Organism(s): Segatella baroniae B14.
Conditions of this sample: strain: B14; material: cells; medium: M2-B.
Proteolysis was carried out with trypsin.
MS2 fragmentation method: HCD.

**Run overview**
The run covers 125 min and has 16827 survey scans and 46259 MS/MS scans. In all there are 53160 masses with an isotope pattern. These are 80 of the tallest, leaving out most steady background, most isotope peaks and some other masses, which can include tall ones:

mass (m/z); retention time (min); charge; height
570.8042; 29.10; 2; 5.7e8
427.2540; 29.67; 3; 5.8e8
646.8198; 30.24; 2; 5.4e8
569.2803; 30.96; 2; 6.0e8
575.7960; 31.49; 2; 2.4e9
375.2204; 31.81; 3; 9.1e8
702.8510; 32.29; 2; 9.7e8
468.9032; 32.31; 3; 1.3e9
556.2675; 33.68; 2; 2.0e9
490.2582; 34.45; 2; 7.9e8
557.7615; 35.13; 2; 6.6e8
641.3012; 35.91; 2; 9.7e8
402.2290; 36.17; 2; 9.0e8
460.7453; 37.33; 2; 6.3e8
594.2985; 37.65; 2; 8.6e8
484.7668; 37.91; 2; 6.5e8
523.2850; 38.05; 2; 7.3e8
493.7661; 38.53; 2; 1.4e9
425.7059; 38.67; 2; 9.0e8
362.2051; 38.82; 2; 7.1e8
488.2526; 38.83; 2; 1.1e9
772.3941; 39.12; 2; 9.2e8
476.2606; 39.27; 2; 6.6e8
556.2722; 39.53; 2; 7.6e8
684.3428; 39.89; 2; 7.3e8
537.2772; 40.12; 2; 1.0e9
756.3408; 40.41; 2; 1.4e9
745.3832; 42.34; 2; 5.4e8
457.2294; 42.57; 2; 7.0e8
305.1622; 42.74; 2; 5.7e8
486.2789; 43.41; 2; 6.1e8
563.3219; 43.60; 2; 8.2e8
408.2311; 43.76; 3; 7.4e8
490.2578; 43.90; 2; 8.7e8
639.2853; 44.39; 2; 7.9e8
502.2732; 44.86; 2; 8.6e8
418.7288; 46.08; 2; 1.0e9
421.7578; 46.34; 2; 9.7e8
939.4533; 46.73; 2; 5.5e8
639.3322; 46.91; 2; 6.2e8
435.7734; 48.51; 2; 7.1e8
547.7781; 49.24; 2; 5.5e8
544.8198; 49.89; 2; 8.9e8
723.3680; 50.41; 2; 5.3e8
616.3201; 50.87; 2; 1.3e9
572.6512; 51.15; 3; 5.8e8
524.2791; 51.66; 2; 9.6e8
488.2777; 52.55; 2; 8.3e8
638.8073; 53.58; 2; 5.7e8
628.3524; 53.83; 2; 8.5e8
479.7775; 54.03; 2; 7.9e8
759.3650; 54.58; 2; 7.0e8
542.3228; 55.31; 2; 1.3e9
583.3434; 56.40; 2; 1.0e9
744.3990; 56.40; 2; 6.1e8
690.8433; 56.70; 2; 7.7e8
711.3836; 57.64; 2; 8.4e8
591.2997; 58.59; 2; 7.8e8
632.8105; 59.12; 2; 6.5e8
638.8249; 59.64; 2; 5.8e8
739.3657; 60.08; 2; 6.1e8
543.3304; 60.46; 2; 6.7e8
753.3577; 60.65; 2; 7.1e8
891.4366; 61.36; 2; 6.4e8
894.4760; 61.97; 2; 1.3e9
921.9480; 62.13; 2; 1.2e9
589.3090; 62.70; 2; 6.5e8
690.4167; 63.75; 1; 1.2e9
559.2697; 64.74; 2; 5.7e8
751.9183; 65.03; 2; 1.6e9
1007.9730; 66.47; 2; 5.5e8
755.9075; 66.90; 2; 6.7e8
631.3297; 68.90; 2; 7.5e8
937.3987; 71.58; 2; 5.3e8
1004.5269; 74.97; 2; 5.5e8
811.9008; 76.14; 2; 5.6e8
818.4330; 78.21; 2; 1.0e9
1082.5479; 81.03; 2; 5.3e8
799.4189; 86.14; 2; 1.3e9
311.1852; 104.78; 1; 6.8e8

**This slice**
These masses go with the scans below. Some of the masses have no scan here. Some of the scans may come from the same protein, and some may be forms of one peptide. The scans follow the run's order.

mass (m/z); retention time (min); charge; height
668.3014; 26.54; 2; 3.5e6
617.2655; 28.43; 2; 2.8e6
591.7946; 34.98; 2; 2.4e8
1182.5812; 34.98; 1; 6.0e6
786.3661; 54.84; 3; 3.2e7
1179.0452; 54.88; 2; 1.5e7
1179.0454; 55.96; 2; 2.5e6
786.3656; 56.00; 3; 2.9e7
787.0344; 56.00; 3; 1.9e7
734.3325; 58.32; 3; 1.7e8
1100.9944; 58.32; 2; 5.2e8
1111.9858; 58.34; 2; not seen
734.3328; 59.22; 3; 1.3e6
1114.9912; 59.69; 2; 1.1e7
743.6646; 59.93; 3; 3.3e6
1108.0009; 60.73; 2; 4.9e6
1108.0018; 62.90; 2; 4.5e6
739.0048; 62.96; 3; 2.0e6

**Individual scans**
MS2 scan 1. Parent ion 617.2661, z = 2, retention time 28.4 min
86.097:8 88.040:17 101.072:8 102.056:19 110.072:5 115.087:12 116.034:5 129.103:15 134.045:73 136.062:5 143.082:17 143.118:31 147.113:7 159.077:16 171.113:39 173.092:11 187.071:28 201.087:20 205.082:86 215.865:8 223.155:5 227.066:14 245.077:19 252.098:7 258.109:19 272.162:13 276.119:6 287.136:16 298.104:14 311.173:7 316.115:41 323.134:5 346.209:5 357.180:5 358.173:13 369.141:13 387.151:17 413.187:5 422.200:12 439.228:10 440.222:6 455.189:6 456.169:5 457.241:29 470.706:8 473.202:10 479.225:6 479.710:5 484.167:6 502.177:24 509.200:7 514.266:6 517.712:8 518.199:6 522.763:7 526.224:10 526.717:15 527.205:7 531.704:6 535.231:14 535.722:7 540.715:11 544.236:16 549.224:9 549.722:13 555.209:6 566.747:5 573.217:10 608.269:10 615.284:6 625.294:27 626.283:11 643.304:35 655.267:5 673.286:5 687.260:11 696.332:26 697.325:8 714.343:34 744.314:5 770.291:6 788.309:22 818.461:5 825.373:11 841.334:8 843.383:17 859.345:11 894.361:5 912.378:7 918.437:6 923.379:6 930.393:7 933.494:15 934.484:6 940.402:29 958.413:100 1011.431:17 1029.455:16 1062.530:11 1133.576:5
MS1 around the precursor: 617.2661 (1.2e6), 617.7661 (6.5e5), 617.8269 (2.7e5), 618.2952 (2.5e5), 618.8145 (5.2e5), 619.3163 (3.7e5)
Interpretation: VATGQGEAEDAAD, 0.99
Fragment matches: 88.040 -> imm. D, 101.072 -> imm. Q, 102.056 -> imm. E, 115.087 -> AA-CO internal, 116.034 -> y1-H2O, 134.045 -> y1, 143.082 -> AA internal, 143.118 -> a2, 159.077 -> TG internal, 171.113 -> b2, 173.092 -> AT internal, 187.071 -> y2-H2O, 201.087 -> EA internal, 205.082 -> y2, 227.066 -> ED-H2O internal, 245.077 -> ED internal, 258.109 -> y3-H2O, 272.162 -> b3, 276.119 -> y3, 287.136 -> TGQ internal, 298.104 -> AED-H2O internal, 311.173 -> b4-H2O, 316.115 -> AED internal, 358.173 -> ATGQ internal, 387.151 -> GEAE internal, 439.228 -> b5-H2O, 457.241 -> b5, 502.177 -> y5-H2O, 514.266 -> b6, 573.217 -> y6-H2O, 625.294 -> b7-H2O, 626.283 -> b7-NH3, 643.304 -> b7, 696.332 -> b8-H2O, 714.343 -> b8, 825.373 -> b9-H2O, 843.383 -> b9, 940.402 -> b10-H2O, 958.413 -> b10, 1011.431 -> b11-H2O, 1029.455 -> b11

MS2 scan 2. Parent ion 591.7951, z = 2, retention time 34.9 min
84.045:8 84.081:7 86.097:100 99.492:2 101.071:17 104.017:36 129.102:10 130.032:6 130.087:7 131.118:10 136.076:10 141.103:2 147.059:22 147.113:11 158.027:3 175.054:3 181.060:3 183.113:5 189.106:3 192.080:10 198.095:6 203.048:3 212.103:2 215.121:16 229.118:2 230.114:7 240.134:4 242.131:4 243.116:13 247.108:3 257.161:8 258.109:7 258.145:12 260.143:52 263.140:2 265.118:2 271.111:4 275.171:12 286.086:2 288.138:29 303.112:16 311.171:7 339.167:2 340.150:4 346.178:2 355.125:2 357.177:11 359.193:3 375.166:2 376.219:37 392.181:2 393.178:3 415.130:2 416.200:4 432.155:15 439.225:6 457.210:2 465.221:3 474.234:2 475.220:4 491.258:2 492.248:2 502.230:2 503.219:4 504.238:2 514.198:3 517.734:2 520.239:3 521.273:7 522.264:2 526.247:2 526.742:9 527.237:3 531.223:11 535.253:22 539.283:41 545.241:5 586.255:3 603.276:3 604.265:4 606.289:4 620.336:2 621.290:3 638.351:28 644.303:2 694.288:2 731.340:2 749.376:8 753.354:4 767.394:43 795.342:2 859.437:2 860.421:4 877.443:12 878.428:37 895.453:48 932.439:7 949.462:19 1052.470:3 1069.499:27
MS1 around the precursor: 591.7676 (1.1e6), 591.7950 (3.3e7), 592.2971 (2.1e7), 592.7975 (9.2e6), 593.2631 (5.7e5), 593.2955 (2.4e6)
Interpretation: IC(+71.04)QEVYTQK, 0.90
Fragment matches: 84.045 -> imm. E-H2O, 84.081 -> imm. K-NH3, 86.097 -> imm. L/I, 101.071 -> imm. Q, 129.102 -> y1-H2O, 130.087 -> y1-NH3, 136.076 -> imm. Y, 147.113 -> y1, 212.103 -> TQ-H2O internal, 229.118 -> EV internal, 230.114 -> TQ internal, 247.108 -> YT-H2O internal, 257.161 -> y2-H2O, 258.109 -> QE internal, 258.145 -> y2-NH3, 260.143 -> a2, 263.140 -> VY internal, 265.118 -> YT internal, 275.171 -> y2, 288.138 -> b2, 303.112 -> C(+71.04)Q internal, 339.167 -> QEV-H2O internal, 357.177 -> QEV internal, 359.193 -> y3-NH3, 375.166 -> YTQ-H2O internal, 376.219 -> y3, 392.181 -> EVY internal, 393.178 -> YTQ internal, 416.200 -> b3, 432.155 -> C(+71.04)QE internal, 439.225 -> y7-H2O^2, 492.248 -> VYTQ internal, 520.239 -> QEVY internal, 521.273 -> y4-H2O, 526.247 -> y8-H2O^2, 526.742 -> y8-NH3^2, 531.223 -> C(+71.04)QEV internal, 535.253 -> y8^2, 539.283 -> y4, 545.241 -> b4, 620.336 -> y5-H2O, 638.351 -> y5, 644.303 -> b5, 749.376 -> y6-H2O, 767.394 -> y6, 877.443 -> y7-H2O, 878.428 -> y7-NH3, 895.453 -> y7, 1052.470 -> y8-NH3, 1069.499 -> y8

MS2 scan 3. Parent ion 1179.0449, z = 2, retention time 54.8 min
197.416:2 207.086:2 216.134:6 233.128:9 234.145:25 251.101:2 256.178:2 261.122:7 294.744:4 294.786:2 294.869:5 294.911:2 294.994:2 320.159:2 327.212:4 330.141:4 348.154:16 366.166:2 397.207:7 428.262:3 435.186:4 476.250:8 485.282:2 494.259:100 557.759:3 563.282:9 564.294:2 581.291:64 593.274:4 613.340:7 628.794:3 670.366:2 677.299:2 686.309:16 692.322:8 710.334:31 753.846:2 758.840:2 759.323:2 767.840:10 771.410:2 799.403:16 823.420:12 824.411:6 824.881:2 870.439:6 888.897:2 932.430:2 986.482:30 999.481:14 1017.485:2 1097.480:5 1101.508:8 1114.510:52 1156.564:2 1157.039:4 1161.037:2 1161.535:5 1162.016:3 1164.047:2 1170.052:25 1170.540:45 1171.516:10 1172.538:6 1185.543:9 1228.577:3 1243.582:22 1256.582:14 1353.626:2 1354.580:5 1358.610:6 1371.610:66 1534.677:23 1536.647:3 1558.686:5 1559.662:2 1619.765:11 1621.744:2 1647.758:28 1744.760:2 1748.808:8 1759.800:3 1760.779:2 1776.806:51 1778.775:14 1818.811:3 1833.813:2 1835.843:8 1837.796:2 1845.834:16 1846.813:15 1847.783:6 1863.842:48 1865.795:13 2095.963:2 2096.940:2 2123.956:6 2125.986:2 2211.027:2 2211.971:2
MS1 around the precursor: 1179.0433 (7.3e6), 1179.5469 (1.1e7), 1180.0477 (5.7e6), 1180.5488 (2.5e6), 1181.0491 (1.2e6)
Interpretation: RVATGQGEAEDAADYIESPYSK, 0.99
Fragment matches: 216.134 -> y2-H2O, 233.128 -> PY-CO internal, 234.145 -> y2, 251.101 -> YS internal, 256.178 -> b2, 261.122 -> PY internal, 327.212 -> b3, 348.154 -> SPY internal, 397.207 -> y3, 428.262 -> b4, 435.186 -> SPYS internal, 476.250 -> y4-H2O, 485.282 -> b5, 494.259 -> y4, 557.759 -> b11^2, 563.282 -> y5-H2O, 581.291 -> y5, 593.274 -> b12^2, 613.340 -> b6, 628.794 -> b13^2, 670.366 -> b7, 677.299 -> b14-H2O^2, 686.309 -> b14^2, 692.322 -> y6-H2O, 710.334 -> y6, 758.840 -> b15-H2O^2, 759.323 -> b15-NH3^2, 767.840 -> b15^2, 771.410 -> a8, 799.403 -> b8, 823.420 -> y7, 870.439 -> b9, 888.897 -> b17^2, 986.482 -> y8, 999.481 -> b10, 1097.480 -> b11-NH3, 1101.508 -> y9, 1114.510 -> b11, 1170.052 -> precursor-H2O^2, 1170.540 -> precursor-NH3^2, 1172.538 -> y10, 1185.543 -> b12, 1243.582 -> y11, 1256.582 -> b13, 1354.580 -> b14-NH3, 1358.610 -> y12, 1371.610 -> b14, 1534.677 -> b15, 1558.686 -> y14, 1619.765 -> a16, 1647.758 -> b16, 1744.760 -> y16, 1748.808 -> a17, 1776.806 -> b17, 1835.843 -> a18, 1845.834 -> b18-H2O, 1846.813 -> b18-NH3, 1863.842 -> b18, 2095.963 -> a20, 2123.956 -> b20

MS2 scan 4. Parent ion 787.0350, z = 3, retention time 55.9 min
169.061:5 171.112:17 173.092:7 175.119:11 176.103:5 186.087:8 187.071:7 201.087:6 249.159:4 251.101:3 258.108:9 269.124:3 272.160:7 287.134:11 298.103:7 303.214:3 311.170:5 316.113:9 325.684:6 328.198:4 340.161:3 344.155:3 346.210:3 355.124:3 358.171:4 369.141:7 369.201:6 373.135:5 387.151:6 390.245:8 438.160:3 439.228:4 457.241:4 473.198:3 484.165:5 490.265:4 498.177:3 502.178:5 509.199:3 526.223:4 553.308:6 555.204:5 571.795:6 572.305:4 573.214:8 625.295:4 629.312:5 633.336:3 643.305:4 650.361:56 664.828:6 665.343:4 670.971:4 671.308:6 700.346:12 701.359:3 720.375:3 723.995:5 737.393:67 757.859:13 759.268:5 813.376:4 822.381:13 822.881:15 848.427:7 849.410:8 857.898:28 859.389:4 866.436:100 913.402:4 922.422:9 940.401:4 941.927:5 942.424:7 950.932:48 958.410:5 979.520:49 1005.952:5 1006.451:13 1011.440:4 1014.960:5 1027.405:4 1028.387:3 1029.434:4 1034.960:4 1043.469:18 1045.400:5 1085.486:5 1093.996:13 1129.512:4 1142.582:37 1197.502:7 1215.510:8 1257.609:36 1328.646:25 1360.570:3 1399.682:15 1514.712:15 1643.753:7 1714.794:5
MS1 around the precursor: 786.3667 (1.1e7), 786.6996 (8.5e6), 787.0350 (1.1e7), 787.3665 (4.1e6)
Interpretation: VATGQGEAEDAADYIESPYSKR with an M+2 precursor, 0.99
Fragment matches: 169.061 -> GE-H2O internal, 171.112 -> b2, 173.092 -> AT internal, 175.119 -> y1, 186.087 -> GQ internal, 187.071 -> GE internal, 201.087 -> EA internal, 251.101 -> YS internal, 258.108 -> GEA internal, 269.124 -> TGQ-H2O internal, 272.160 -> b3, 287.134 -> TGQ internal, 298.103 -> AED-H2O internal, 303.214 -> y2, 311.170 -> b4-H2O, 316.113 -> AED internal, 325.684 -> y5^2, 344.155 -> TGQG internal, 358.171 -> ATGQ internal, 369.201 -> y6^2, 373.135 -> DAAD internal, 387.151 -> GEAE internal, 390.245 -> y3, 439.228 -> b5-H2O, 457.241 -> b5, 490.265 -> y8^2, 553.308 -> y4, 571.795 -> y9^2, 625.295 -> b7-H2O, 629.312 -> y10^2, 633.336 -> y5-NH3, 643.305 -> b7, 650.361 -> y5, 664.828 -> y11^2, 700.346 -> y12^2, 737.393 -> y6, 757.859 -> y13^2, 813.376 -> y14-H2O^2, 822.381 -> y14^2, 822.881 -> y14^2 isotope, 848.427 -> y7-H2O, 849.410 -> y7-NH3, 857.898 -> y15^2, 866.436 -> y7, 922.422 -> y16^2, 940.401 -> b10-H2O, 941.927 -> y17-H2O^2, 942.424 -> y17-NH3^2, 950.932 -> y17^2, 958.410 -> b10, 979.520 -> y8, 1005.952 -> y18-H2O^2, 1006.451 -> y18-NH3^2, 1011.440 -> b11-H2O, 1014.960 -> y18^2, 1034.960 -> y19-NH3^2, 1043.469 -> y19^2, 1085.486 -> y20-NH3^2, 1093.996 -> y20^2, 1129.512 -> y21^2, 1142.582 -> y9, 1197.502 -> b13-H2O, 1215.510 -> b13, 1257.609 -> y10, 1328.646 -> y11, 1360.570 -> b14-H2O, 1399.682 -> y12, 1514.712 -> y13, 1643.753 -> y14, 1714.794 -> y15

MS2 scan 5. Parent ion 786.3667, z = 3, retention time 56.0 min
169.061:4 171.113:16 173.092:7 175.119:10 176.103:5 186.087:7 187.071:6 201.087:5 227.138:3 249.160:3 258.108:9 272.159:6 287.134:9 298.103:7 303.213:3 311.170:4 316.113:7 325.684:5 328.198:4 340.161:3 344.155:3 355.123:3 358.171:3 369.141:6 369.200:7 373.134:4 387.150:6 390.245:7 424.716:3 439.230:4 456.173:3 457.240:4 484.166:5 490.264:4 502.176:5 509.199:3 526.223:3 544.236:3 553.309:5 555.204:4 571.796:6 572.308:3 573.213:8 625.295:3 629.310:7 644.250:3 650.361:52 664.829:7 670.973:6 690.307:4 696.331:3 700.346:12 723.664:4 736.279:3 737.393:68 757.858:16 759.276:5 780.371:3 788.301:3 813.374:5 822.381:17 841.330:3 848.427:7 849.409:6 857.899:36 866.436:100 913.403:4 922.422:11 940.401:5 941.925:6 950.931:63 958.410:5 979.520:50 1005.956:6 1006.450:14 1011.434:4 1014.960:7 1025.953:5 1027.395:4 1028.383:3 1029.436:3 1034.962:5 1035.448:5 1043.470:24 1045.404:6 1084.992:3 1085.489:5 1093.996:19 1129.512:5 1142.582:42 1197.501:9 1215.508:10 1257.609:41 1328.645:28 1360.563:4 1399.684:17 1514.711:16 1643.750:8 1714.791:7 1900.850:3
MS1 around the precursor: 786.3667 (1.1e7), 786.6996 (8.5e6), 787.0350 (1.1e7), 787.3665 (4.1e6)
Relative to scan 1, this peptide measures about 1123.56 Da heavier. The peaks in common include that scan's b2, b3, b5 and b10. Moved by the same mass: scan 1's y1 to 1257.609 (y10 here), y2 to 1328.645 (y11 here), y3 to 1399.684 (y12 here).
Interpretation: VATGQGEAEDAADYIESPYSKR, 0.99
Fragment matches: 169.061 -> GE-H2O internal, 171.113 -> b2, 173.092 -> AT internal, 175.119 -> y1, 186.087 -> GQ internal, 187.071 -> GE internal, 201.087 -> EA internal, 258.108 -> GEA internal, 272.159 -> b3, 287.134 -> TGQ internal, 298.103 -> AED-H2O internal, 303.213 -> y2, 311.170 -> b4-H2O, 316.113 -> AED internal, 325.684 -> y5^2, 344.155 -> TGQG internal, 358.171 -> ATGQ internal, 369.200 -> y6^2, 373.134 -> DAAD internal, 387.150 -> GEAE internal, 390.245 -> y3, 424.716 -> y7-H2O^2, 439.230 -> b5-H2O, 457.240 -> b5, 490.264 -> y8^2, 553.309 -> y4, 571.796 -> y9^2, 625.295 -> b7-H2O, 629.310 -> y10^2, 650.361 -> y5, 664.829 -> y11^2, 696.331 -> b8-H2O, 700.346 -> y12^2, 737.393 -> y6, 757.858 -> y13^2, 780.371 -> precursor-H2O^3, 813.374 -> y14-H2O^2, 822.381 -> y14^2, 848.427 -> y7-H2O, 849.409 -> y7-NH3, 857.899 -> y15^2, 866.436 -> y7, 922.422 -> y16^2, 940.401 -> b10-H2O, 941.925 -> y17-H2O^2, 950.931 -> y17^2, 958.410 -> b10, 979.520 -> y8, 1005.956 -> y18-H2O^2, 1006.450 -> y18-NH3^2, 1011.434 -> b11-H2O, 1014.960 -> y18^2, 1034.962 -> y19-NH3^2, 1043.470 -> y19^2, 1084.992 -> y20-H2O^2, 1085.489 -> y20-NH3^2, 1093.996 -> y20^2, 1129.512 -> y21^2, 1142.582 -> y9, 1197.501 -> b13-H2O, 1215.508 -> b13, 1257.609 -> y10, 1328.645 -> y11, 1360.563 -> b14-H2O, 1399.684 -> y12, 1514.711 -> y13, 1643.750 -> y14, 1714.791 -> y15, 1900.850 -> y17

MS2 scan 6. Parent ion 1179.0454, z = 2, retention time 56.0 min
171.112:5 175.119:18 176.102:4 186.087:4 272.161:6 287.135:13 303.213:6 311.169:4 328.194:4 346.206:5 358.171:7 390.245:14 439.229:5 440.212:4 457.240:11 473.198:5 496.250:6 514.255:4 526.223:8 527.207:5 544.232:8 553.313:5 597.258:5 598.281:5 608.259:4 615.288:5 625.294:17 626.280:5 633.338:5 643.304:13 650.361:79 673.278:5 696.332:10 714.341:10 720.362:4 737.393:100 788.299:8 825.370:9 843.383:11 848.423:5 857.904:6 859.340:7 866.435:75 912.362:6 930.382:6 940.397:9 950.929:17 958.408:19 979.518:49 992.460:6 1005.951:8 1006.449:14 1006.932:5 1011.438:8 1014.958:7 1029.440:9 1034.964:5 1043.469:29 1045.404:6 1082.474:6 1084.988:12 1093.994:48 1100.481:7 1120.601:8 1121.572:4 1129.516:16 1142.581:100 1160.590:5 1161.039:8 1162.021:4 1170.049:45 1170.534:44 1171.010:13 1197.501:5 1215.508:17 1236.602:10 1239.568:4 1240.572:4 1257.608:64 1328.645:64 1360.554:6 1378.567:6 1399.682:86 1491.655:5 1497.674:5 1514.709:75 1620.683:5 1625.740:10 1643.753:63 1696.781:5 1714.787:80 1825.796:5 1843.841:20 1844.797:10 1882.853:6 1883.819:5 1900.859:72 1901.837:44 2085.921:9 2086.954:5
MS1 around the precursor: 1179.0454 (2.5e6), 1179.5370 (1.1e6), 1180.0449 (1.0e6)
The same neutral mass as scan 5, at another charge and at about the same time. Recurring here: that scan's y15, y15^2, y17, y17^2, y18^2, y19^2, y20^2 and y21^2.
Interpretation: VATGQGEAEDAADYIESPYSKR, 0.99
Fragment matches: 171.112 -> b2, 175.119 -> y1, 186.087 -> GQ internal, 272.161 -> b3, 287.135 -> TGQ internal, 303.213 -> y2, 311.169 -> b4-H2O, 358.171 -> ATGQ internal, 390.245 -> y3, 439.229 -> b5-H2O, 440.212 -> b5-NH3, 457.240 -> b5, 496.250 -> b6-H2O, 514.255 -> b6, 553.313 -> y4, 625.294 -> b7-H2O, 626.280 -> b7-NH3, 633.338 -> y5-NH3, 643.304 -> b7, 650.361 -> y5, 696.332 -> b8-H2O, 714.341 -> b8, 720.362 -> y6-NH3, 737.393 -> y6, 825.370 -> b9-H2O, 843.383 -> b9, 848.423 -> y7-H2O, 857.904 -> y15^2, 866.435 -> y7, 940.397 -> b10-H2O, 950.929 -> y17^2, 958.408 -> b10, 979.518 -> y8, 1005.951 -> y18-H2O^2, 1006.449 -> y18-NH3^2, 1011.438 -> b11-H2O, 1014.958 -> y18^2, 1029.440 -> b11, 1034.964 -> y19-NH3^2, 1043.469 -> y19^2, 1082.474 -> b12-H2O, 1084.988 -> y20-H2O^2, 1093.994 -> y20^2, 1100.481 -> b12, 1129.516 -> y21^2, 1142.581 -> y9, 1170.049 -> precursor-H2O^2, 1170.534 -> precursor-NH3^2, 1197.501 -> b13-H2O, 1215.508 -> b13, 1240.572 -> y10-NH3, 1257.608 -> y10, 1328.645 -> y11, 1360.554 -> b14-H2O, 1378.567 -> b14, 1399.682 -> y12, 1491.655 -> b15, 1497.674 -> y13-NH3, 1514.709 -> y13, 1625.740 -> y14-H2O, 1643.753 -> y14, 1696.781 -> y15-H2O, 1714.787 -> y15, 1843.841 -> y16, 1882.853 -> y17-H2O, 1883.819 -> y17-NH3, 1900.859 -> y17, 2085.921 -> y19

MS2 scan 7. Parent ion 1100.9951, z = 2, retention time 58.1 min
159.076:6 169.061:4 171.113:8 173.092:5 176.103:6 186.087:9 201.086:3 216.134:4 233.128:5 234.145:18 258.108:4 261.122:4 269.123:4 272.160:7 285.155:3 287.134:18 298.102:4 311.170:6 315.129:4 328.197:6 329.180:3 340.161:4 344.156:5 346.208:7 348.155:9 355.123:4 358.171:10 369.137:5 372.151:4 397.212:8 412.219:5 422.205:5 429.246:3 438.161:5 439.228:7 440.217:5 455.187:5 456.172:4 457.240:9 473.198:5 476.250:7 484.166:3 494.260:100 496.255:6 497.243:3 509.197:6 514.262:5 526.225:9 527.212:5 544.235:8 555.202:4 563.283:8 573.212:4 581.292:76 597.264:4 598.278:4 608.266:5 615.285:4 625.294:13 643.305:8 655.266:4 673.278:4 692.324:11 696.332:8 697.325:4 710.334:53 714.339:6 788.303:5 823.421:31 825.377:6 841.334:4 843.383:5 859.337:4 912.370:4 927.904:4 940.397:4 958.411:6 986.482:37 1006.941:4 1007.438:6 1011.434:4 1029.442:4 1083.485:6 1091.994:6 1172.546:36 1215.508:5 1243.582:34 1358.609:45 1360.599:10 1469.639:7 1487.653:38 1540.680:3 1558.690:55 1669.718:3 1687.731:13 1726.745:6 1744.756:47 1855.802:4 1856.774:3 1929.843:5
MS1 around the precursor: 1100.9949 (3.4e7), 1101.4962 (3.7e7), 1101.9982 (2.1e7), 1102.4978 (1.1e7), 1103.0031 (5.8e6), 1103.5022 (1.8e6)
Against scan 3, the neutral mass is about 156.10 Da lighter. The peaks in common include that scan's y6, y7, y8, y10, y11, y12, y14 and y16. Moved by the same mass: that scan's b3 to 171.113 (b2 here), b4 to 272.160 (b3 here), b5 to 329.180 (b4 here), b6 to 457.240 (b5 here), b7 to 514.262 (b6 here).
Interpretation: VATGQGEAEDAADYIESPYSK, 0.99
Fragment matches: 159.076 -> TG internal, 171.113 -> b2, 173.092 -> AT internal, 186.087 -> GQ internal, 201.086 -> EA internal, 216.134 -> y2-H2O, 233.128 -> PY-CO internal, 234.145 -> y2, 258.108 -> GEA internal, 261.122 -> PY internal, 269.123 -> TGQ-H2O internal, 272.160 -> b3, 287.134 -> TGQ internal, 311.170 -> b4-H2O, 315.129 -> QGE internal, 329.180 -> b4, 344.156 -> TGQG internal, 348.155 -> SPY internal, 358.171 -> ATGQ internal, 372.151 -> GQGE internal, 397.212 -> y3, 429.246 -> a5, 439.228 -> b5-H2O, 440.217 -> b5-NH3, 457.240 -> b5, 476.250 -> y4-H2O, 494.260 -> y4, 496.255 -> b6-H2O, 514.262 -> b6, 563.283 -> y5-H2O, 581.292 -> y5, 625.294 -> b7-H2O, 643.305 -> b7, 692.324 -> y6-H2O, 696.332 -> b8-H2O, 710.334 -> y6, 714.339 -> b8, 823.421 -> y7, 825.377 -> b9-H2O, 843.383 -> b9, 927.904 -> y17-H2O^2, 940.397 -> b10-H2O, 958.411 -> b10, 986.482 -> y8, 1006.941 -> y19-H2O^2, 1007.438 -> y19-NH3^2, 1011.434 -> b11-H2O, 1029.442 -> b11, 1091.994 -> precursor-H2O^2, 1172.546 -> y10, 1215.508 -> b13, 1243.582 -> y11, 1358.609 -> y12, 1469.639 -> y13-H2O, 1487.653 -> y13, 1540.680 -> y14-H2O, 1558.690 -> y14, 1669.718 -> y15-H2O, 1687.731 -> y15, 1726.745 -> y16-H2O, 1744.756 -> y16, 1929.843 -> y18

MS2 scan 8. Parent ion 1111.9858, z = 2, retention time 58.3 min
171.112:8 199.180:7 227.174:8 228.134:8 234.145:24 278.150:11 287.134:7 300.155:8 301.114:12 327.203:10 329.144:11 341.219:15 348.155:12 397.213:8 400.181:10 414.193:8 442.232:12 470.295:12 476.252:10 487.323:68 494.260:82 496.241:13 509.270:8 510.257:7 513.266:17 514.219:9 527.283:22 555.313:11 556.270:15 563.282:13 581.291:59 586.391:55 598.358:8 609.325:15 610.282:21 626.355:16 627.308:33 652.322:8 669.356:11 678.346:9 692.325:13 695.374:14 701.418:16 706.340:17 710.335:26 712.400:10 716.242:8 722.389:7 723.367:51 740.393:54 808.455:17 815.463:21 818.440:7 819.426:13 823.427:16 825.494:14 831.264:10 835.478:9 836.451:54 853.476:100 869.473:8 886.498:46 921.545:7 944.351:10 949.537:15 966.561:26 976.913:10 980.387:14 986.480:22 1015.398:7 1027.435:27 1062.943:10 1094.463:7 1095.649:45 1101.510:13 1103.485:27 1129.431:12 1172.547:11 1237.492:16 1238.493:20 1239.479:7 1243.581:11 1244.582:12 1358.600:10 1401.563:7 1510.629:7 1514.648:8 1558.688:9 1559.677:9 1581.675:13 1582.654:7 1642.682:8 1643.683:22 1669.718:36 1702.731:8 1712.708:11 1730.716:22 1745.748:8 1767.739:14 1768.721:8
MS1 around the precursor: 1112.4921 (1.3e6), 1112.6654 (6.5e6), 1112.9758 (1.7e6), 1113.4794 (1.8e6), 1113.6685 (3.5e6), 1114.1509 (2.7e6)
Against scan 7, this peptide measures about 21.98 Da heavier. Recurring here: that scan's y4, y5, y6, y8, y10, y11, y12 and y14. Moved by the same mass: that scan's b10 to 980.387, b13 to 1237.492.
Interpretation: VATGQGEAEDAADYIESPYSK + a sodium ion in place of a proton (+21.982 Da) (site open), 0.90
Fragment matches: 171.112 -> b2, 234.145 -> y2, 287.134 -> TGQ internal, 348.155 -> SPY internal, 476.252 -> y4-H2O, 494.260 -> y4, 563.282 -> y5-H2O, 581.291 -> y5, 692.325 -> y6-H2O, 710.335 -> y6, 980.387 -> b10, 986.480 -> y8, 1101.510 -> y9, 1172.547 -> y10, 1237.492 -> b13, 1238.493 -> b13 isotope, 1243.581 -> y11, 1244.582 -> y11 isotope, 1358.600 -> y12, 1558.688 -> y14, 1642.682 -> b16

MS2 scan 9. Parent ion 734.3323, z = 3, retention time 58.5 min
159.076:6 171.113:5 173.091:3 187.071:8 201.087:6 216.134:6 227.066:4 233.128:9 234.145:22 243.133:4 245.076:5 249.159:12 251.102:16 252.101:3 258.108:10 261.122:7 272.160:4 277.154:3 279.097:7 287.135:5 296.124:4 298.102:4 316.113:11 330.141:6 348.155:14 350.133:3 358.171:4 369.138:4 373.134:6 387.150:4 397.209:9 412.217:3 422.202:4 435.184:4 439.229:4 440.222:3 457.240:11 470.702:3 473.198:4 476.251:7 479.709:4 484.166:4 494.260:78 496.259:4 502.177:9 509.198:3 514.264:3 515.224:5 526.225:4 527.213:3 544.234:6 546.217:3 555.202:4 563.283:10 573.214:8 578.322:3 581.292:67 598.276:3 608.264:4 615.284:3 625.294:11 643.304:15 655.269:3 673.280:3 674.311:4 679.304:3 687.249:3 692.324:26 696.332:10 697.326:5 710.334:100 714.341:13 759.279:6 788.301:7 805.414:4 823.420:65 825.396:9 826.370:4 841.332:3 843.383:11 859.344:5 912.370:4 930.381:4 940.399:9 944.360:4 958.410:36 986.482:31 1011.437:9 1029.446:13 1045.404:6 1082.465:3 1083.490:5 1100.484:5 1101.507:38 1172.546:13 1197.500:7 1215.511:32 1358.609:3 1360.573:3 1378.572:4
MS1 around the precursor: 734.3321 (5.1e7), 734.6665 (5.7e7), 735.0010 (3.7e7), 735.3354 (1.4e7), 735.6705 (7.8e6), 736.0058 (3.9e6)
The same neutral mass as scan 7, in a different charge state and at about the same time. Recurring here: that scan's y3, y4, y5, y6, y7, y8, y10 and y12.
Interpretation: VATGQGEAEDAADYIESPYSK, 0.99
Fragment matches: 159.076 -> TG internal, 171.113 -> b2, 173.091 -> AT internal, 187.071 -> GE internal, 201.087 -> EA internal, 216.134 -> y2-H2O, 227.066 -> ED-H2O internal, 233.128 -> PY-CO internal, 234.145 -> y2, 243.133 -> IE internal, 245.076 -> ED internal, 249.159 -> YI-CO internal, 251.102 -> YS internal, 258.108 -> GEA internal, 261.122 -> PY internal, 272.160 -> b3, 277.154 -> YI internal, 279.097 -> DY internal, 287.135 -> TGQ internal, 298.102 -> AED-H2O internal, 316.113 -> AED internal, 348.155 -> SPY internal, 350.133 -> ADY internal, 358.171 -> ATGQ internal, 373.134 -> DAAD internal, 387.150 -> GEAE internal, 397.209 -> y3, 412.217 -> y7^2, 435.184 -> SPYS internal, 439.229 -> b5-H2O, 457.240 -> b5, 476.251 -> y4-H2O, 494.260 -> y4, 514.264 -> b6, 563.283 -> y5-H2O, 581.292 -> y5, 625.294 -> b7-H2O, 643.304 -> b7, 692.324 -> y6-H2O, 696.332 -> b8-H2O, 710.334 -> y6, 714.341 -> b8, 805.414 -> y7-H2O, 823.420 -> y7, 843.383 -> b9, 940.399 -> b10-H2O, 958.410 -> b10, 986.482 -> y8, 1011.437 -> b11-H2O, 1029.446 -> b11, 1082.465 -> b12-H2O, 1083.490 -> y9-H2O, 1100.484 -> b12, 1101.507 -> y9, 1172.546 -> y10, 1197.500 -> b13-H2O, 1215.511 -> b13, 1358.609 -> y12, 1360.573 -> b14-H2O, 1378.572 -> b14

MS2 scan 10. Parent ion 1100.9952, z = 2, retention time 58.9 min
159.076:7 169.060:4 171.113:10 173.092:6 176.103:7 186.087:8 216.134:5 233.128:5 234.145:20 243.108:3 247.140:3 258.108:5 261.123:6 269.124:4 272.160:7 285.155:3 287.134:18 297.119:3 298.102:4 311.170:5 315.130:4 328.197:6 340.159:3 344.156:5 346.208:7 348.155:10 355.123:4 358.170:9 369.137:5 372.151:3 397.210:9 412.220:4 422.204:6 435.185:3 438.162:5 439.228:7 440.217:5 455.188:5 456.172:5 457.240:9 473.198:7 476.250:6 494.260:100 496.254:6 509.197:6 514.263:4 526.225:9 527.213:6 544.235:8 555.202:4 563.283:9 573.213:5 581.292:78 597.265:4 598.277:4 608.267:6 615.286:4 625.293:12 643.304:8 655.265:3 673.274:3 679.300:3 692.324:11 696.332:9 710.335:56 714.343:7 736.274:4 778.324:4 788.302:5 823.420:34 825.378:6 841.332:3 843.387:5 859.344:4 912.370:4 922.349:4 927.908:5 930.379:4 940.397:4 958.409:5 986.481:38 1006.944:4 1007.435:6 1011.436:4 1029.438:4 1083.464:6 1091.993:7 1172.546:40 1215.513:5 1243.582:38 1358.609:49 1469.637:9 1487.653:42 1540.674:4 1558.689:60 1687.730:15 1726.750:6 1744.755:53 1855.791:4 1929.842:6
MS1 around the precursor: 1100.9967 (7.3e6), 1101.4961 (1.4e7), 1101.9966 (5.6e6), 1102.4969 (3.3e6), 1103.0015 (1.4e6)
Same precursor as scan 7. The peaks in common include scan 7's y10, y11, y12, y13, y14, y15, y16 and y18.
Interpretation: VATGQGEAEDAADYIESPYSK, 0.99
Fragment matches: 159.076 -> TG internal, 171.113 -> b2, 173.092 -> AT internal, 186.087 -> GQ internal, 216.134 -> y2-H2O, 233.128 -> PY-CO internal, 234.145 -> y2, 243.108 -> GQG internal, 258.108 -> GEA internal, 261.123 -> PY internal, 269.124 -> TGQ-H2O internal, 272.160 -> b3, 287.134 -> TGQ internal, 297.119 -> QGE-H2O internal, 311.170 -> b4-H2O, 315.130 -> QGE internal, 344.156 -> TGQG internal, 348.155 -> SPY internal, 358.170 -> ATGQ internal, 372.151 -> GQGE internal, 397.210 -> y3, 435.185 -> SPYS internal, 439.228 -> b5-H2O, 440.217 -> b5-NH3, 457.240 -> b5, 476.250 -> y4-H2O, 494.260 -> y4, 496.254 -> b6-H2O, 514.263 -> b6, 563.283 -> y5-H2O, 581.292 -> y5, 625.293 -> b7-H2O, 643.304 -> b7, 692.324 -> y6-H2O, 696.332 -> b8-H2O, 710.335 -> y6, 714.343 -> b8, 823.420 -> y7, 825.378 -> b9-H2O, 843.387 -> b9, 927.908 -> y17-H2O^2, 940.397 -> b10-H2O, 958.409 -> b10, 986.481 -> y8, 1006.944 -> y19-H2O^2, 1007.435 -> y19-NH3^2, 1011.436 -> b11-H2O, 1029.438 -> b11, 1083.464 -> b12-NH3, 1091.993 -> precursor-H2O^2, 1172.546 -> y10, 1215.513 -> b13, 1243.582 -> y11, 1358.609 -> y12, 1469.637 -> y13-H2O, 1487.653 -> y13, 1540.674 -> y14-H2O, 1558.689 -> y14, 1687.730 -> y15, 1726.750 -> y16-H2O, 1744.755 -> y16, 1855.791 -> y17-NH3, 1929.842 -> y18

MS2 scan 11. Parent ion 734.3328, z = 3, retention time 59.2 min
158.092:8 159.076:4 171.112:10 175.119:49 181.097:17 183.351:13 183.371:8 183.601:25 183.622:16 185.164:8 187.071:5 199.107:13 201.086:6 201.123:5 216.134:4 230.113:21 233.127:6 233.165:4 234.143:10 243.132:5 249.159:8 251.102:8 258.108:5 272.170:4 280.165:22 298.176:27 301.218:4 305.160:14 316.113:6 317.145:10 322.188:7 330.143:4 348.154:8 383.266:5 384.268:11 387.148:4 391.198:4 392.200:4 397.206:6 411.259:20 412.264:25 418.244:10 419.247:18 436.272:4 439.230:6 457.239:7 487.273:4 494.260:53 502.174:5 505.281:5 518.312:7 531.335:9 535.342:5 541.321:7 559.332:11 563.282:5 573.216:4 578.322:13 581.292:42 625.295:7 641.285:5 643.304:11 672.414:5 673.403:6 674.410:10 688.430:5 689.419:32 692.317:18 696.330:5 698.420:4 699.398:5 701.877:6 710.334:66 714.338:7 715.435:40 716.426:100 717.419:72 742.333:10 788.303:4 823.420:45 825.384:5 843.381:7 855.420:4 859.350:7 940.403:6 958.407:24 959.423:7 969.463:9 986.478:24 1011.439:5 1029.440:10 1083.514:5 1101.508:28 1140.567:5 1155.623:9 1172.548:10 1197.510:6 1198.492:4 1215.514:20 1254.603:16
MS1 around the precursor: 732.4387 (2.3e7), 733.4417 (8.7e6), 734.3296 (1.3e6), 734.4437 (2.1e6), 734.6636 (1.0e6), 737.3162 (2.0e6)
Same neutral mass as scan 10, at another charge and at about the same time. The peaks in common include that scan's y2, y3, y4, y5, y6, y7, y8 and y10.
Interpretation: VATGQGEAEDAADYIESPYSK, 0.99
Fragment matches: 171.112 -> b2, 199.107 -> y3^2, 216.134 -> y2-H2O, 230.113 -> ATG internal, 234.143 -> y2, 258.108 -> GEA internal, 316.113 -> AED internal, 330.143 -> SPY-H2O internal, 348.154 -> SPY internal, 387.148 -> GEAE internal, 397.206 -> y3, 439.230 -> b5-H2O, 457.239 -> b5, 494.260 -> y4, 563.282 -> y5-H2O, 581.292 -> y5, 625.295 -> b7-H2O, 643.304 -> b7, 692.317 -> y6-H2O, 696.330 -> b8-H2O, 710.334 -> y6, 714.338 -> b8, 823.420 -> y7, 843.381 -> b9, 940.403 -> b10-H2O, 958.407 -> b10, 969.463 -> y8-NH3, 986.478 -> y8, 1011.439 -> b11-H2O, 1029.440 -> b11, 1101.508 -> y9, 1172.548 -> y10, 1197.510 -> b13-H2O, 1198.492 -> b13-NH3, 1215.514 -> b13

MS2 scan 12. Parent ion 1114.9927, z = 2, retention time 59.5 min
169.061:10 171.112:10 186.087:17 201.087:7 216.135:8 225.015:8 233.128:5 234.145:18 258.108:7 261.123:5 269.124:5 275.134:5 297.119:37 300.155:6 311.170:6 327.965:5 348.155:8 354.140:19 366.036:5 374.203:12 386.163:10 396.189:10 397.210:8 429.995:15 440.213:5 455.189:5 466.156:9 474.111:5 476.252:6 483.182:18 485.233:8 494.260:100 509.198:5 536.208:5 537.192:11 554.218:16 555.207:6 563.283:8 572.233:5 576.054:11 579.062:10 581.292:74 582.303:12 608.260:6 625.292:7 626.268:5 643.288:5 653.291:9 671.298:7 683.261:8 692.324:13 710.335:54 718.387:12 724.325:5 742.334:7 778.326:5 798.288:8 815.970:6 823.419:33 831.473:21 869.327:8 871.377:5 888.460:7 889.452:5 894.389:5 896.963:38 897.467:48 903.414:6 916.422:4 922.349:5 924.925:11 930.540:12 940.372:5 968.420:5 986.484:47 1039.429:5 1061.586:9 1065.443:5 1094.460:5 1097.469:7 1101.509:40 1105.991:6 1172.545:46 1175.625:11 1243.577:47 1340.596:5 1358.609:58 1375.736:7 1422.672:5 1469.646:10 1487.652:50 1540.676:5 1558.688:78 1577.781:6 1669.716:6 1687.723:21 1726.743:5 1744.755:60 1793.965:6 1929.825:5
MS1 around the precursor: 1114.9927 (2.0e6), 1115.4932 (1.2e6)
Against scan 11, the neutral mass is about 27.99 Da heavier. Recurring here: scan 11's y3, y4, y5, y6, y7, y8, y9 and y10. Shifted by that mass: that scan's b5 to 485.233, b7 to 671.298, b8 to 742.334, b9 to 871.377.
Interpretation: VAT(+27.99)GQGEAEDAADYIESPYSK, 0.85
Fragment matches: 171.112 -> b2, 186.087 -> GQ internal, 201.087 -> AT(+27.99) internal, 216.135 -> y2-H2O, 233.128 -> PY-CO internal, 234.145 -> y2, 258.108 -> AT(+27.99)G internal, 261.123 -> PY internal, 300.155 -> b3, 348.155 -> SPY internal, 397.210 -> y3, 476.252 -> y4-H2O, 485.233 -> b5, 494.260 -> y4, 563.283 -> y5-H2O, 581.292 -> y5, 653.291 -> b7-H2O, 671.298 -> b7, 692.324 -> y6-H2O, 710.335 -> y6, 724.325 -> b8-H2O, 742.334 -> b8, 823.419 -> y7, 871.377 -> b9, 986.484 -> y8, 1039.429 -> b11-H2O, 1101.509 -> y9, 1105.991 -> precursor-H2O^2, 1172.545 -> y10, 1243.577 -> y11, 1340.596 -> y12-H2O, 1358.609 -> y12, 1469.646 -> y13-H2O, 1487.652 -> y13, 1540.676 -> y14-H2O, 1558.688 -> y14, 1669.716 -> y15-H2O, 1687.723 -> y15, 1726.743 -> y16-H2O, 1744.755 -> y16, 1929.825 -> y18

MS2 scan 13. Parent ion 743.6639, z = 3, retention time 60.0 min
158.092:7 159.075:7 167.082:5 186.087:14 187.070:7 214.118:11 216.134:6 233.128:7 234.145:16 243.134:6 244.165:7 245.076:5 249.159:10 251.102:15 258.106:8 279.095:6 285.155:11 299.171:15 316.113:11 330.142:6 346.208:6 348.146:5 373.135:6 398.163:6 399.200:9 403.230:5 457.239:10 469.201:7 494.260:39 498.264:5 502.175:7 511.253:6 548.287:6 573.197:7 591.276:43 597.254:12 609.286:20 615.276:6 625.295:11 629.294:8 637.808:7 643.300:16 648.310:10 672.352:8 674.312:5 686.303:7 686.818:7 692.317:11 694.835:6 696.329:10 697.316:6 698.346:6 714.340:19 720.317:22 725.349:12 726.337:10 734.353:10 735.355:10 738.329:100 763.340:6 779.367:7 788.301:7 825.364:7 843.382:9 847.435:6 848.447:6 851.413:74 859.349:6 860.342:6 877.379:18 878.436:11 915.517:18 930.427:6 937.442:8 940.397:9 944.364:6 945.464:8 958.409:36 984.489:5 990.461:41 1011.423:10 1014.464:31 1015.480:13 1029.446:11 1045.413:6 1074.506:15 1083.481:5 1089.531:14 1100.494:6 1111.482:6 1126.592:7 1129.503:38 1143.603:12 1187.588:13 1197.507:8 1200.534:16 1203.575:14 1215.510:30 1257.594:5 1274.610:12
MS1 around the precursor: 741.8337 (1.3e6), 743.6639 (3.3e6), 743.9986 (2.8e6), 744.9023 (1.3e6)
Compared with scan 11, the neutral mass is about 27.99 Da heavier. Shared peaks include that scan's b7, b8, b9, b10, b11, b13, y2 and y4. Moved by the same mass: scan 11's y5 to 609.286, y6 to 738.329, y7 to 851.413, y9 to 1129.503, y10 to 1200.534.
Interpretation: VATGQGEAEDAADYIES(+27.99)PYSK, 0.90
Fragment matches: 158.092 -> GQ-CO internal, 159.075 -> TG internal, 186.087 -> GQ internal, 187.070 -> GE internal, 216.134 -> y2-H2O, 234.145 -> y2, 243.134 -> IE internal, 244.165 -> a3, 245.076 -> ED internal, 251.102 -> YS internal, 258.106 -> GEA internal, 279.095 -> DY internal, 316.113 -> AED internal, 373.135 -> DAAD internal, 457.239 -> b5, 494.260 -> y4, 591.276 -> y5-H2O, 609.286 -> y5, 625.295 -> b7-H2O, 643.300 -> b7, 696.329 -> b8-H2O, 697.316 -> b8-NH3, 714.340 -> b8, 720.317 -> y6-H2O, 738.329 -> y6, 825.364 -> b9-H2O, 843.382 -> b9, 851.413 -> y7, 940.397 -> b10-H2O, 958.409 -> b10, 1029.446 -> b11, 1111.482 -> y9-H2O, 1129.503 -> y9, 1197.507 -> b13-H2O, 1200.534 -> y10, 1215.510 -> b13

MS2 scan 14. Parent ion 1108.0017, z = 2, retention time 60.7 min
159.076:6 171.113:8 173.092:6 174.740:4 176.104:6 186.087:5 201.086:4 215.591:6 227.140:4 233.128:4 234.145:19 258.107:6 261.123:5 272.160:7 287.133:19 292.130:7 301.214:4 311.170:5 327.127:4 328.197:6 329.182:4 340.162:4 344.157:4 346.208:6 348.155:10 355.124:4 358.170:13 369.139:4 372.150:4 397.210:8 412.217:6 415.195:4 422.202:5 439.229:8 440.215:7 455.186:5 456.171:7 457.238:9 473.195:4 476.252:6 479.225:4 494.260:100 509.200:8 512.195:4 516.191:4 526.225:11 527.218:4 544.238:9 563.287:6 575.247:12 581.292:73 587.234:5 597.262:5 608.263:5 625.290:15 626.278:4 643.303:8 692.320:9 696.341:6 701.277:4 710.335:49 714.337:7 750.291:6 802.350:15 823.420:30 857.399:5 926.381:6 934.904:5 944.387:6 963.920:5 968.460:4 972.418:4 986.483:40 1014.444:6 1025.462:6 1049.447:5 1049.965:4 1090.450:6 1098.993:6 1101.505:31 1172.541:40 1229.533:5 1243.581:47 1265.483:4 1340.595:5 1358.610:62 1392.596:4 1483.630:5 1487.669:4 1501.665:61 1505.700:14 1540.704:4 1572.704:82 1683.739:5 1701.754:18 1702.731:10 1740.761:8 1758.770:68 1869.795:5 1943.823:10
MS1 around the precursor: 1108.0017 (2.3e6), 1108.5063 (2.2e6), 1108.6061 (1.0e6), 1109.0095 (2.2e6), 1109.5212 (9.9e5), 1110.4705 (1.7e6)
Compared with scan 11, this peptide measures about 14.01 Da heavier. Recurring here: scan 11's y3, y4, y5, y6, y7, y8, y9 and y10. Shifted by that mass: that scan's b9 to 857.399, b10 to 972.418, b13 to 1229.533.
Interpretation: VATGQGEAE(+14.02)DAADYIESPYSK, 0.90
Fragment matches: 159.076 -> TG internal, 171.113 -> b2, 173.092 -> AT internal, 186.087 -> GQ internal, 201.086 -> EA internal, 233.128 -> PY-CO internal, 234.145 -> y2, 258.107 -> GEA internal, 261.123 -> PY internal, 272.160 -> b3, 287.133 -> TGQ internal, 311.170 -> b4-H2O, 329.182 -> b4, 344.157 -> TGQG internal, 348.155 -> SPY internal, 358.170 -> ATGQ internal, 372.150 -> GQGE internal, 397.210 -> y3, 439.229 -> b5-H2O, 440.215 -> b5-NH3, 457.238 -> b5, 476.252 -> y4-H2O, 494.260 -> y4, 563.287 -> y5-H2O, 581.292 -> y5, 625.290 -> b7-H2O, 626.278 -> b7-NH3, 643.303 -> b7, 692.320 -> y6-H2O, 710.335 -> y6, 714.337 -> b8, 823.420 -> y7, 857.399 -> b9, 934.904 -> y17-H2O^2, 963.920 -> y18-NH3^2, 968.460 -> y8-H2O, 972.418 -> b10, 986.483 -> y8, 1014.444 -> y19-NH3^2, 1025.462 -> b11-H2O, 1049.965 -> y20-NH3^2, 1098.993 -> precursor-H2O^2, 1101.505 -> y9, 1172.541 -> y10, 1229.533 -> b13, 1243.581 -> y11, 1340.595 -> y12-H2O, 1358.610 -> y12, 1392.596 -> b14, 1487.669 -> b15-H2O, 1501.665 -> y13, 1572.704 -> y14, 1683.739 -> y15-H2O, 1701.754 -> y15, 1740.761 -> y16-H2O, 1758.770 -> y16, 1869.795 -> y17-NH3

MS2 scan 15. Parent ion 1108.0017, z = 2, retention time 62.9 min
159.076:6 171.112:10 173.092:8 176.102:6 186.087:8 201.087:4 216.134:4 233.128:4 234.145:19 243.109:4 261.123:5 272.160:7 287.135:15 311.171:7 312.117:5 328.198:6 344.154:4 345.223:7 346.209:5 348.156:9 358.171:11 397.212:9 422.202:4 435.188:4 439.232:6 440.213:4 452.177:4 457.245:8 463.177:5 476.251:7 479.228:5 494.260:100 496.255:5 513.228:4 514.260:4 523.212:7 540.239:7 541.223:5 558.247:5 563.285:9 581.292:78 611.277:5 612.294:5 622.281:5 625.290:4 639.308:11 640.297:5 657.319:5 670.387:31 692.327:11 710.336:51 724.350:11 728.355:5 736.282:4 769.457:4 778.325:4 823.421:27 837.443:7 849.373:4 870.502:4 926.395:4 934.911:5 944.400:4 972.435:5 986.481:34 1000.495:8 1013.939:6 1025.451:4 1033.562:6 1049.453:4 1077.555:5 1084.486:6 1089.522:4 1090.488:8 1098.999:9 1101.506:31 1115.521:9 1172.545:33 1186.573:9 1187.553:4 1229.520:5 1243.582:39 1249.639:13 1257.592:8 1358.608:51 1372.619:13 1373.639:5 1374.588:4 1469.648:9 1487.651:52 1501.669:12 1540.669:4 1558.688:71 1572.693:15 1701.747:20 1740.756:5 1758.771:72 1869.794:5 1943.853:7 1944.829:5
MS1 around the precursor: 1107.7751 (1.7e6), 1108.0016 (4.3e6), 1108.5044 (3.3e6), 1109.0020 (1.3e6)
The same precursor as scan 14, but 2 min later. A modification may sit on another residue here, which would move the fragments between the two sites. Recurring here: that scan's y7, y8, y9, y10, y11, y12, y15 and y16.
Interpretation: VATGQGE(+14.02)AEDAADYIESPYSK, 0.90
Fragment matches: 159.076 -> TG internal, 171.112 -> b2, 173.092 -> AT internal, 186.087 -> GQ internal, 201.087 -> GE(+14.02) internal, 216.134 -> y2-H2O, 233.128 -> PY-CO internal, 234.145 -> y2, 243.109 -> GQG internal, 261.123 -> PY internal, 272.160 -> b3, 287.135 -> TGQ internal, 311.171 -> b4-H2O, 344.154 -> TGQG internal, 348.156 -> SPY internal, 358.171 -> ATGQ internal, 397.212 -> y3, 435.188 -> SPYS internal, 439.232 -> b5-H2O, 440.213 -> b5-NH3, 457.245 -> b5, 476.251 -> y4-H2O, 494.260 -> y4, 496.255 -> b6-H2O, 514.260 -> b6, 563.285 -> y5-H2O, 581.292 -> y5, 639.308 -> b7-H2O, 640.297 -> b7-NH3, 657.319 -> b7, 692.327 -> y6-H2O, 710.336 -> y6, 728.355 -> b8, 823.421 -> y7, 934.911 -> y17-H2O^2, 986.481 -> y8, 1013.939 -> y19-H2O^2, 1025.451 -> b11-H2O, 1084.486 -> y9-NH3, 1098.999 -> precursor-H2O^2, 1101.506 -> y9, 1172.545 -> y10, 1229.520 -> b13, 1243.582 -> y11, 1358.608 -> y12, 1374.588 -> b14-H2O, 1469.648 -> y13-H2O, 1487.651 -> y13, 1540.669 -> y14-H2O, 1558.688 -> y14, 1701.747 -> y15, 1740.756 -> y16-H2O, 1758.771 -> y16, 1869.794 -> y17-NH3, 1943.853 -> y18

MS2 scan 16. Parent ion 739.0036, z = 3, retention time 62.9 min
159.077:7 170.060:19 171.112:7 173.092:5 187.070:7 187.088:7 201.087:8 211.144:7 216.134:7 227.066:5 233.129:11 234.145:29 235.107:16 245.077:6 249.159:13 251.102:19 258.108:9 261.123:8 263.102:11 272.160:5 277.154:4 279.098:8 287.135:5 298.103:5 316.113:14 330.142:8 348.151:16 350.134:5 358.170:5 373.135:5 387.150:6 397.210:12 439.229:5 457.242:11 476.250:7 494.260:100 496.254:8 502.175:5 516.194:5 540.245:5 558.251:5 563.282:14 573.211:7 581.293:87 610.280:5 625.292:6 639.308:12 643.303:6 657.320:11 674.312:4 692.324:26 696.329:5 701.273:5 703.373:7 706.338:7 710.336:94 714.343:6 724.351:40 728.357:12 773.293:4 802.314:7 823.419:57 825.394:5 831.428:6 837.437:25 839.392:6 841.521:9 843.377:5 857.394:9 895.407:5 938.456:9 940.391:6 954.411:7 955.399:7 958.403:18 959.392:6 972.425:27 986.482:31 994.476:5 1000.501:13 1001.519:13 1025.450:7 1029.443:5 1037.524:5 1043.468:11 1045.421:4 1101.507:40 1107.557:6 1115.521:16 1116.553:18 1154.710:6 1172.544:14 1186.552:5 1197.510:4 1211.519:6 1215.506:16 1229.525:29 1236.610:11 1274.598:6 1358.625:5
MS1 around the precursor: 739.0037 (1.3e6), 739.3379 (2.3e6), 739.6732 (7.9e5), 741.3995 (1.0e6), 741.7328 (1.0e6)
Same neutral mass as scan 14, in a different charge state, but 2 min later. Recurring here: scan 14's y3, y4, y5, y6, y7, y8, y9 and y10.
Interpretation: VATGQGEAE(+14.02)DAADYIESPYSK, 0.65; alternatively VATGQGE(+14.02)AEDAADYIESPYSK, 0.20
Fragment matches (best match): 159.077 -> TG internal, 171.112 -> b2, 173.092 -> AT internal, 187.070 -> GE internal, 201.087 -> EA internal, 216.134 -> y2-H2O, 233.129 -> PY-CO internal, 234.145 -> y2, 249.159 -> YI-CO internal, 251.102 -> YS internal, 258.108 -> GEA internal, 261.123 -> PY internal, 272.160 -> b3, 277.154 -> YI internal, 279.098 -> DY internal, 287.135 -> TGQ internal, 350.134 -> ADY internal, 358.170 -> ATGQ internal, 373.135 -> DAAD internal, 397.210 -> y3, 439.229 -> b5-H2O, 457.242 -> b5, 476.250 -> y4-H2O, 494.260 -> y4, 496.254 -> b6-H2O, 563.282 -> y5-H2O, 581.293 -> y5, 625.292 -> b7-H2O, 643.303 -> b7, 692.324 -> y6-H2O, 696.329 -> b8-H2O, 710.336 -> y6, 714.343 -> b8, 823.419 -> y7, 839.392 -> b9-H2O, 857.394 -> b9, 954.411 -> b10-H2O, 955.399 -> b10-NH3, 972.425 -> b10, 986.482 -> y8, 1025.450 -> b11-H2O, 1043.468 -> b11, 1101.507 -> y9, 1172.544 -> y10, 1211.519 -> b13-H2O, 1229.525 -> b13

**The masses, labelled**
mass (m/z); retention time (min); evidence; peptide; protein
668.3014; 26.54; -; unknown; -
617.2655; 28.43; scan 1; VATGQGEAEDAAD; Putative lipoprotein (D8DZR1)
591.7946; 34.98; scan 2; IC(+71.04)QEVYTQK; Putative lipoprotein (D8DZR1)
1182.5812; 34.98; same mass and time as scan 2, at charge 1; IC(+71.04)QEVYTQK; Putative lipoprotein (D8DZR1)
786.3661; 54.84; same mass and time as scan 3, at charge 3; RVATGQGEAEDAADYIESPYSK; Putative lipoprotein (D8DZR1)
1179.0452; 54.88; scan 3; RVATGQGEAEDAADYIESPYSK; Putative lipoprotein (D8DZR1)
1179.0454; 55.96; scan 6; VATGQGEAEDAADYIESPYSKR; Putative lipoprotein (D8DZR1)
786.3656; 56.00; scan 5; VATGQGEAEDAADYIESPYSKR; Putative lipoprotein (D8DZR1)
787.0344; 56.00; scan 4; VATGQGEAEDAADYIESPYSKR with an M+2 precursor; Putative lipoprotein (D8DZR1)
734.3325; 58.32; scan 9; VATGQGEAEDAADYIESPYSK; Putative lipoprotein (D8DZR1)
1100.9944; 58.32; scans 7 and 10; VATGQGEAEDAADYIESPYSK; Putative lipoprotein (D8DZR1)
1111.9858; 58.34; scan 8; VATGQGEAEDAADYIESPYSK and a sodium ion in place of a proton (+21.982 Da), position not fixed by the fragments; Putative lipoprotein (D8DZR1)
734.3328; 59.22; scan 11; VATGQGEAEDAADYIESPYSK; Putative lipoprotein (D8DZR1)
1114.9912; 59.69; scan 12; VAT(+27.99)GQGEAEDAADYIESPYSK; Putative lipoprotein (D8DZR1)
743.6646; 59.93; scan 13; VATGQGEAEDAADYIES(+27.99)PYSK; Putative lipoprotein (D8DZR1)
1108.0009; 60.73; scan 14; VATGQGEAE(+14.02)DAADYIESPYSK; Putative lipoprotein (D8DZR1)
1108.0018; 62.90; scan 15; VATGQGE(+14.02)AEDAADYIESPYSK; Putative lipoprotein (D8DZR1)
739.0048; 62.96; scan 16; VATGQGEAE(+14.02)DAADYIESPYSK (site uncertain); Putative lipoprotein (D8DZR1)

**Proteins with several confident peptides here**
- Scans 1, 2, 3, 4, 5, 6, 7, 8, 9, 10, 11, 12, 13, 14, 15 and 16: 5 peptides of Putative lipoprotein (PBR_0668, D8DZR1, Segatella baroniae). These scans cover residues 294-302 and 308-330 of its 434 residues.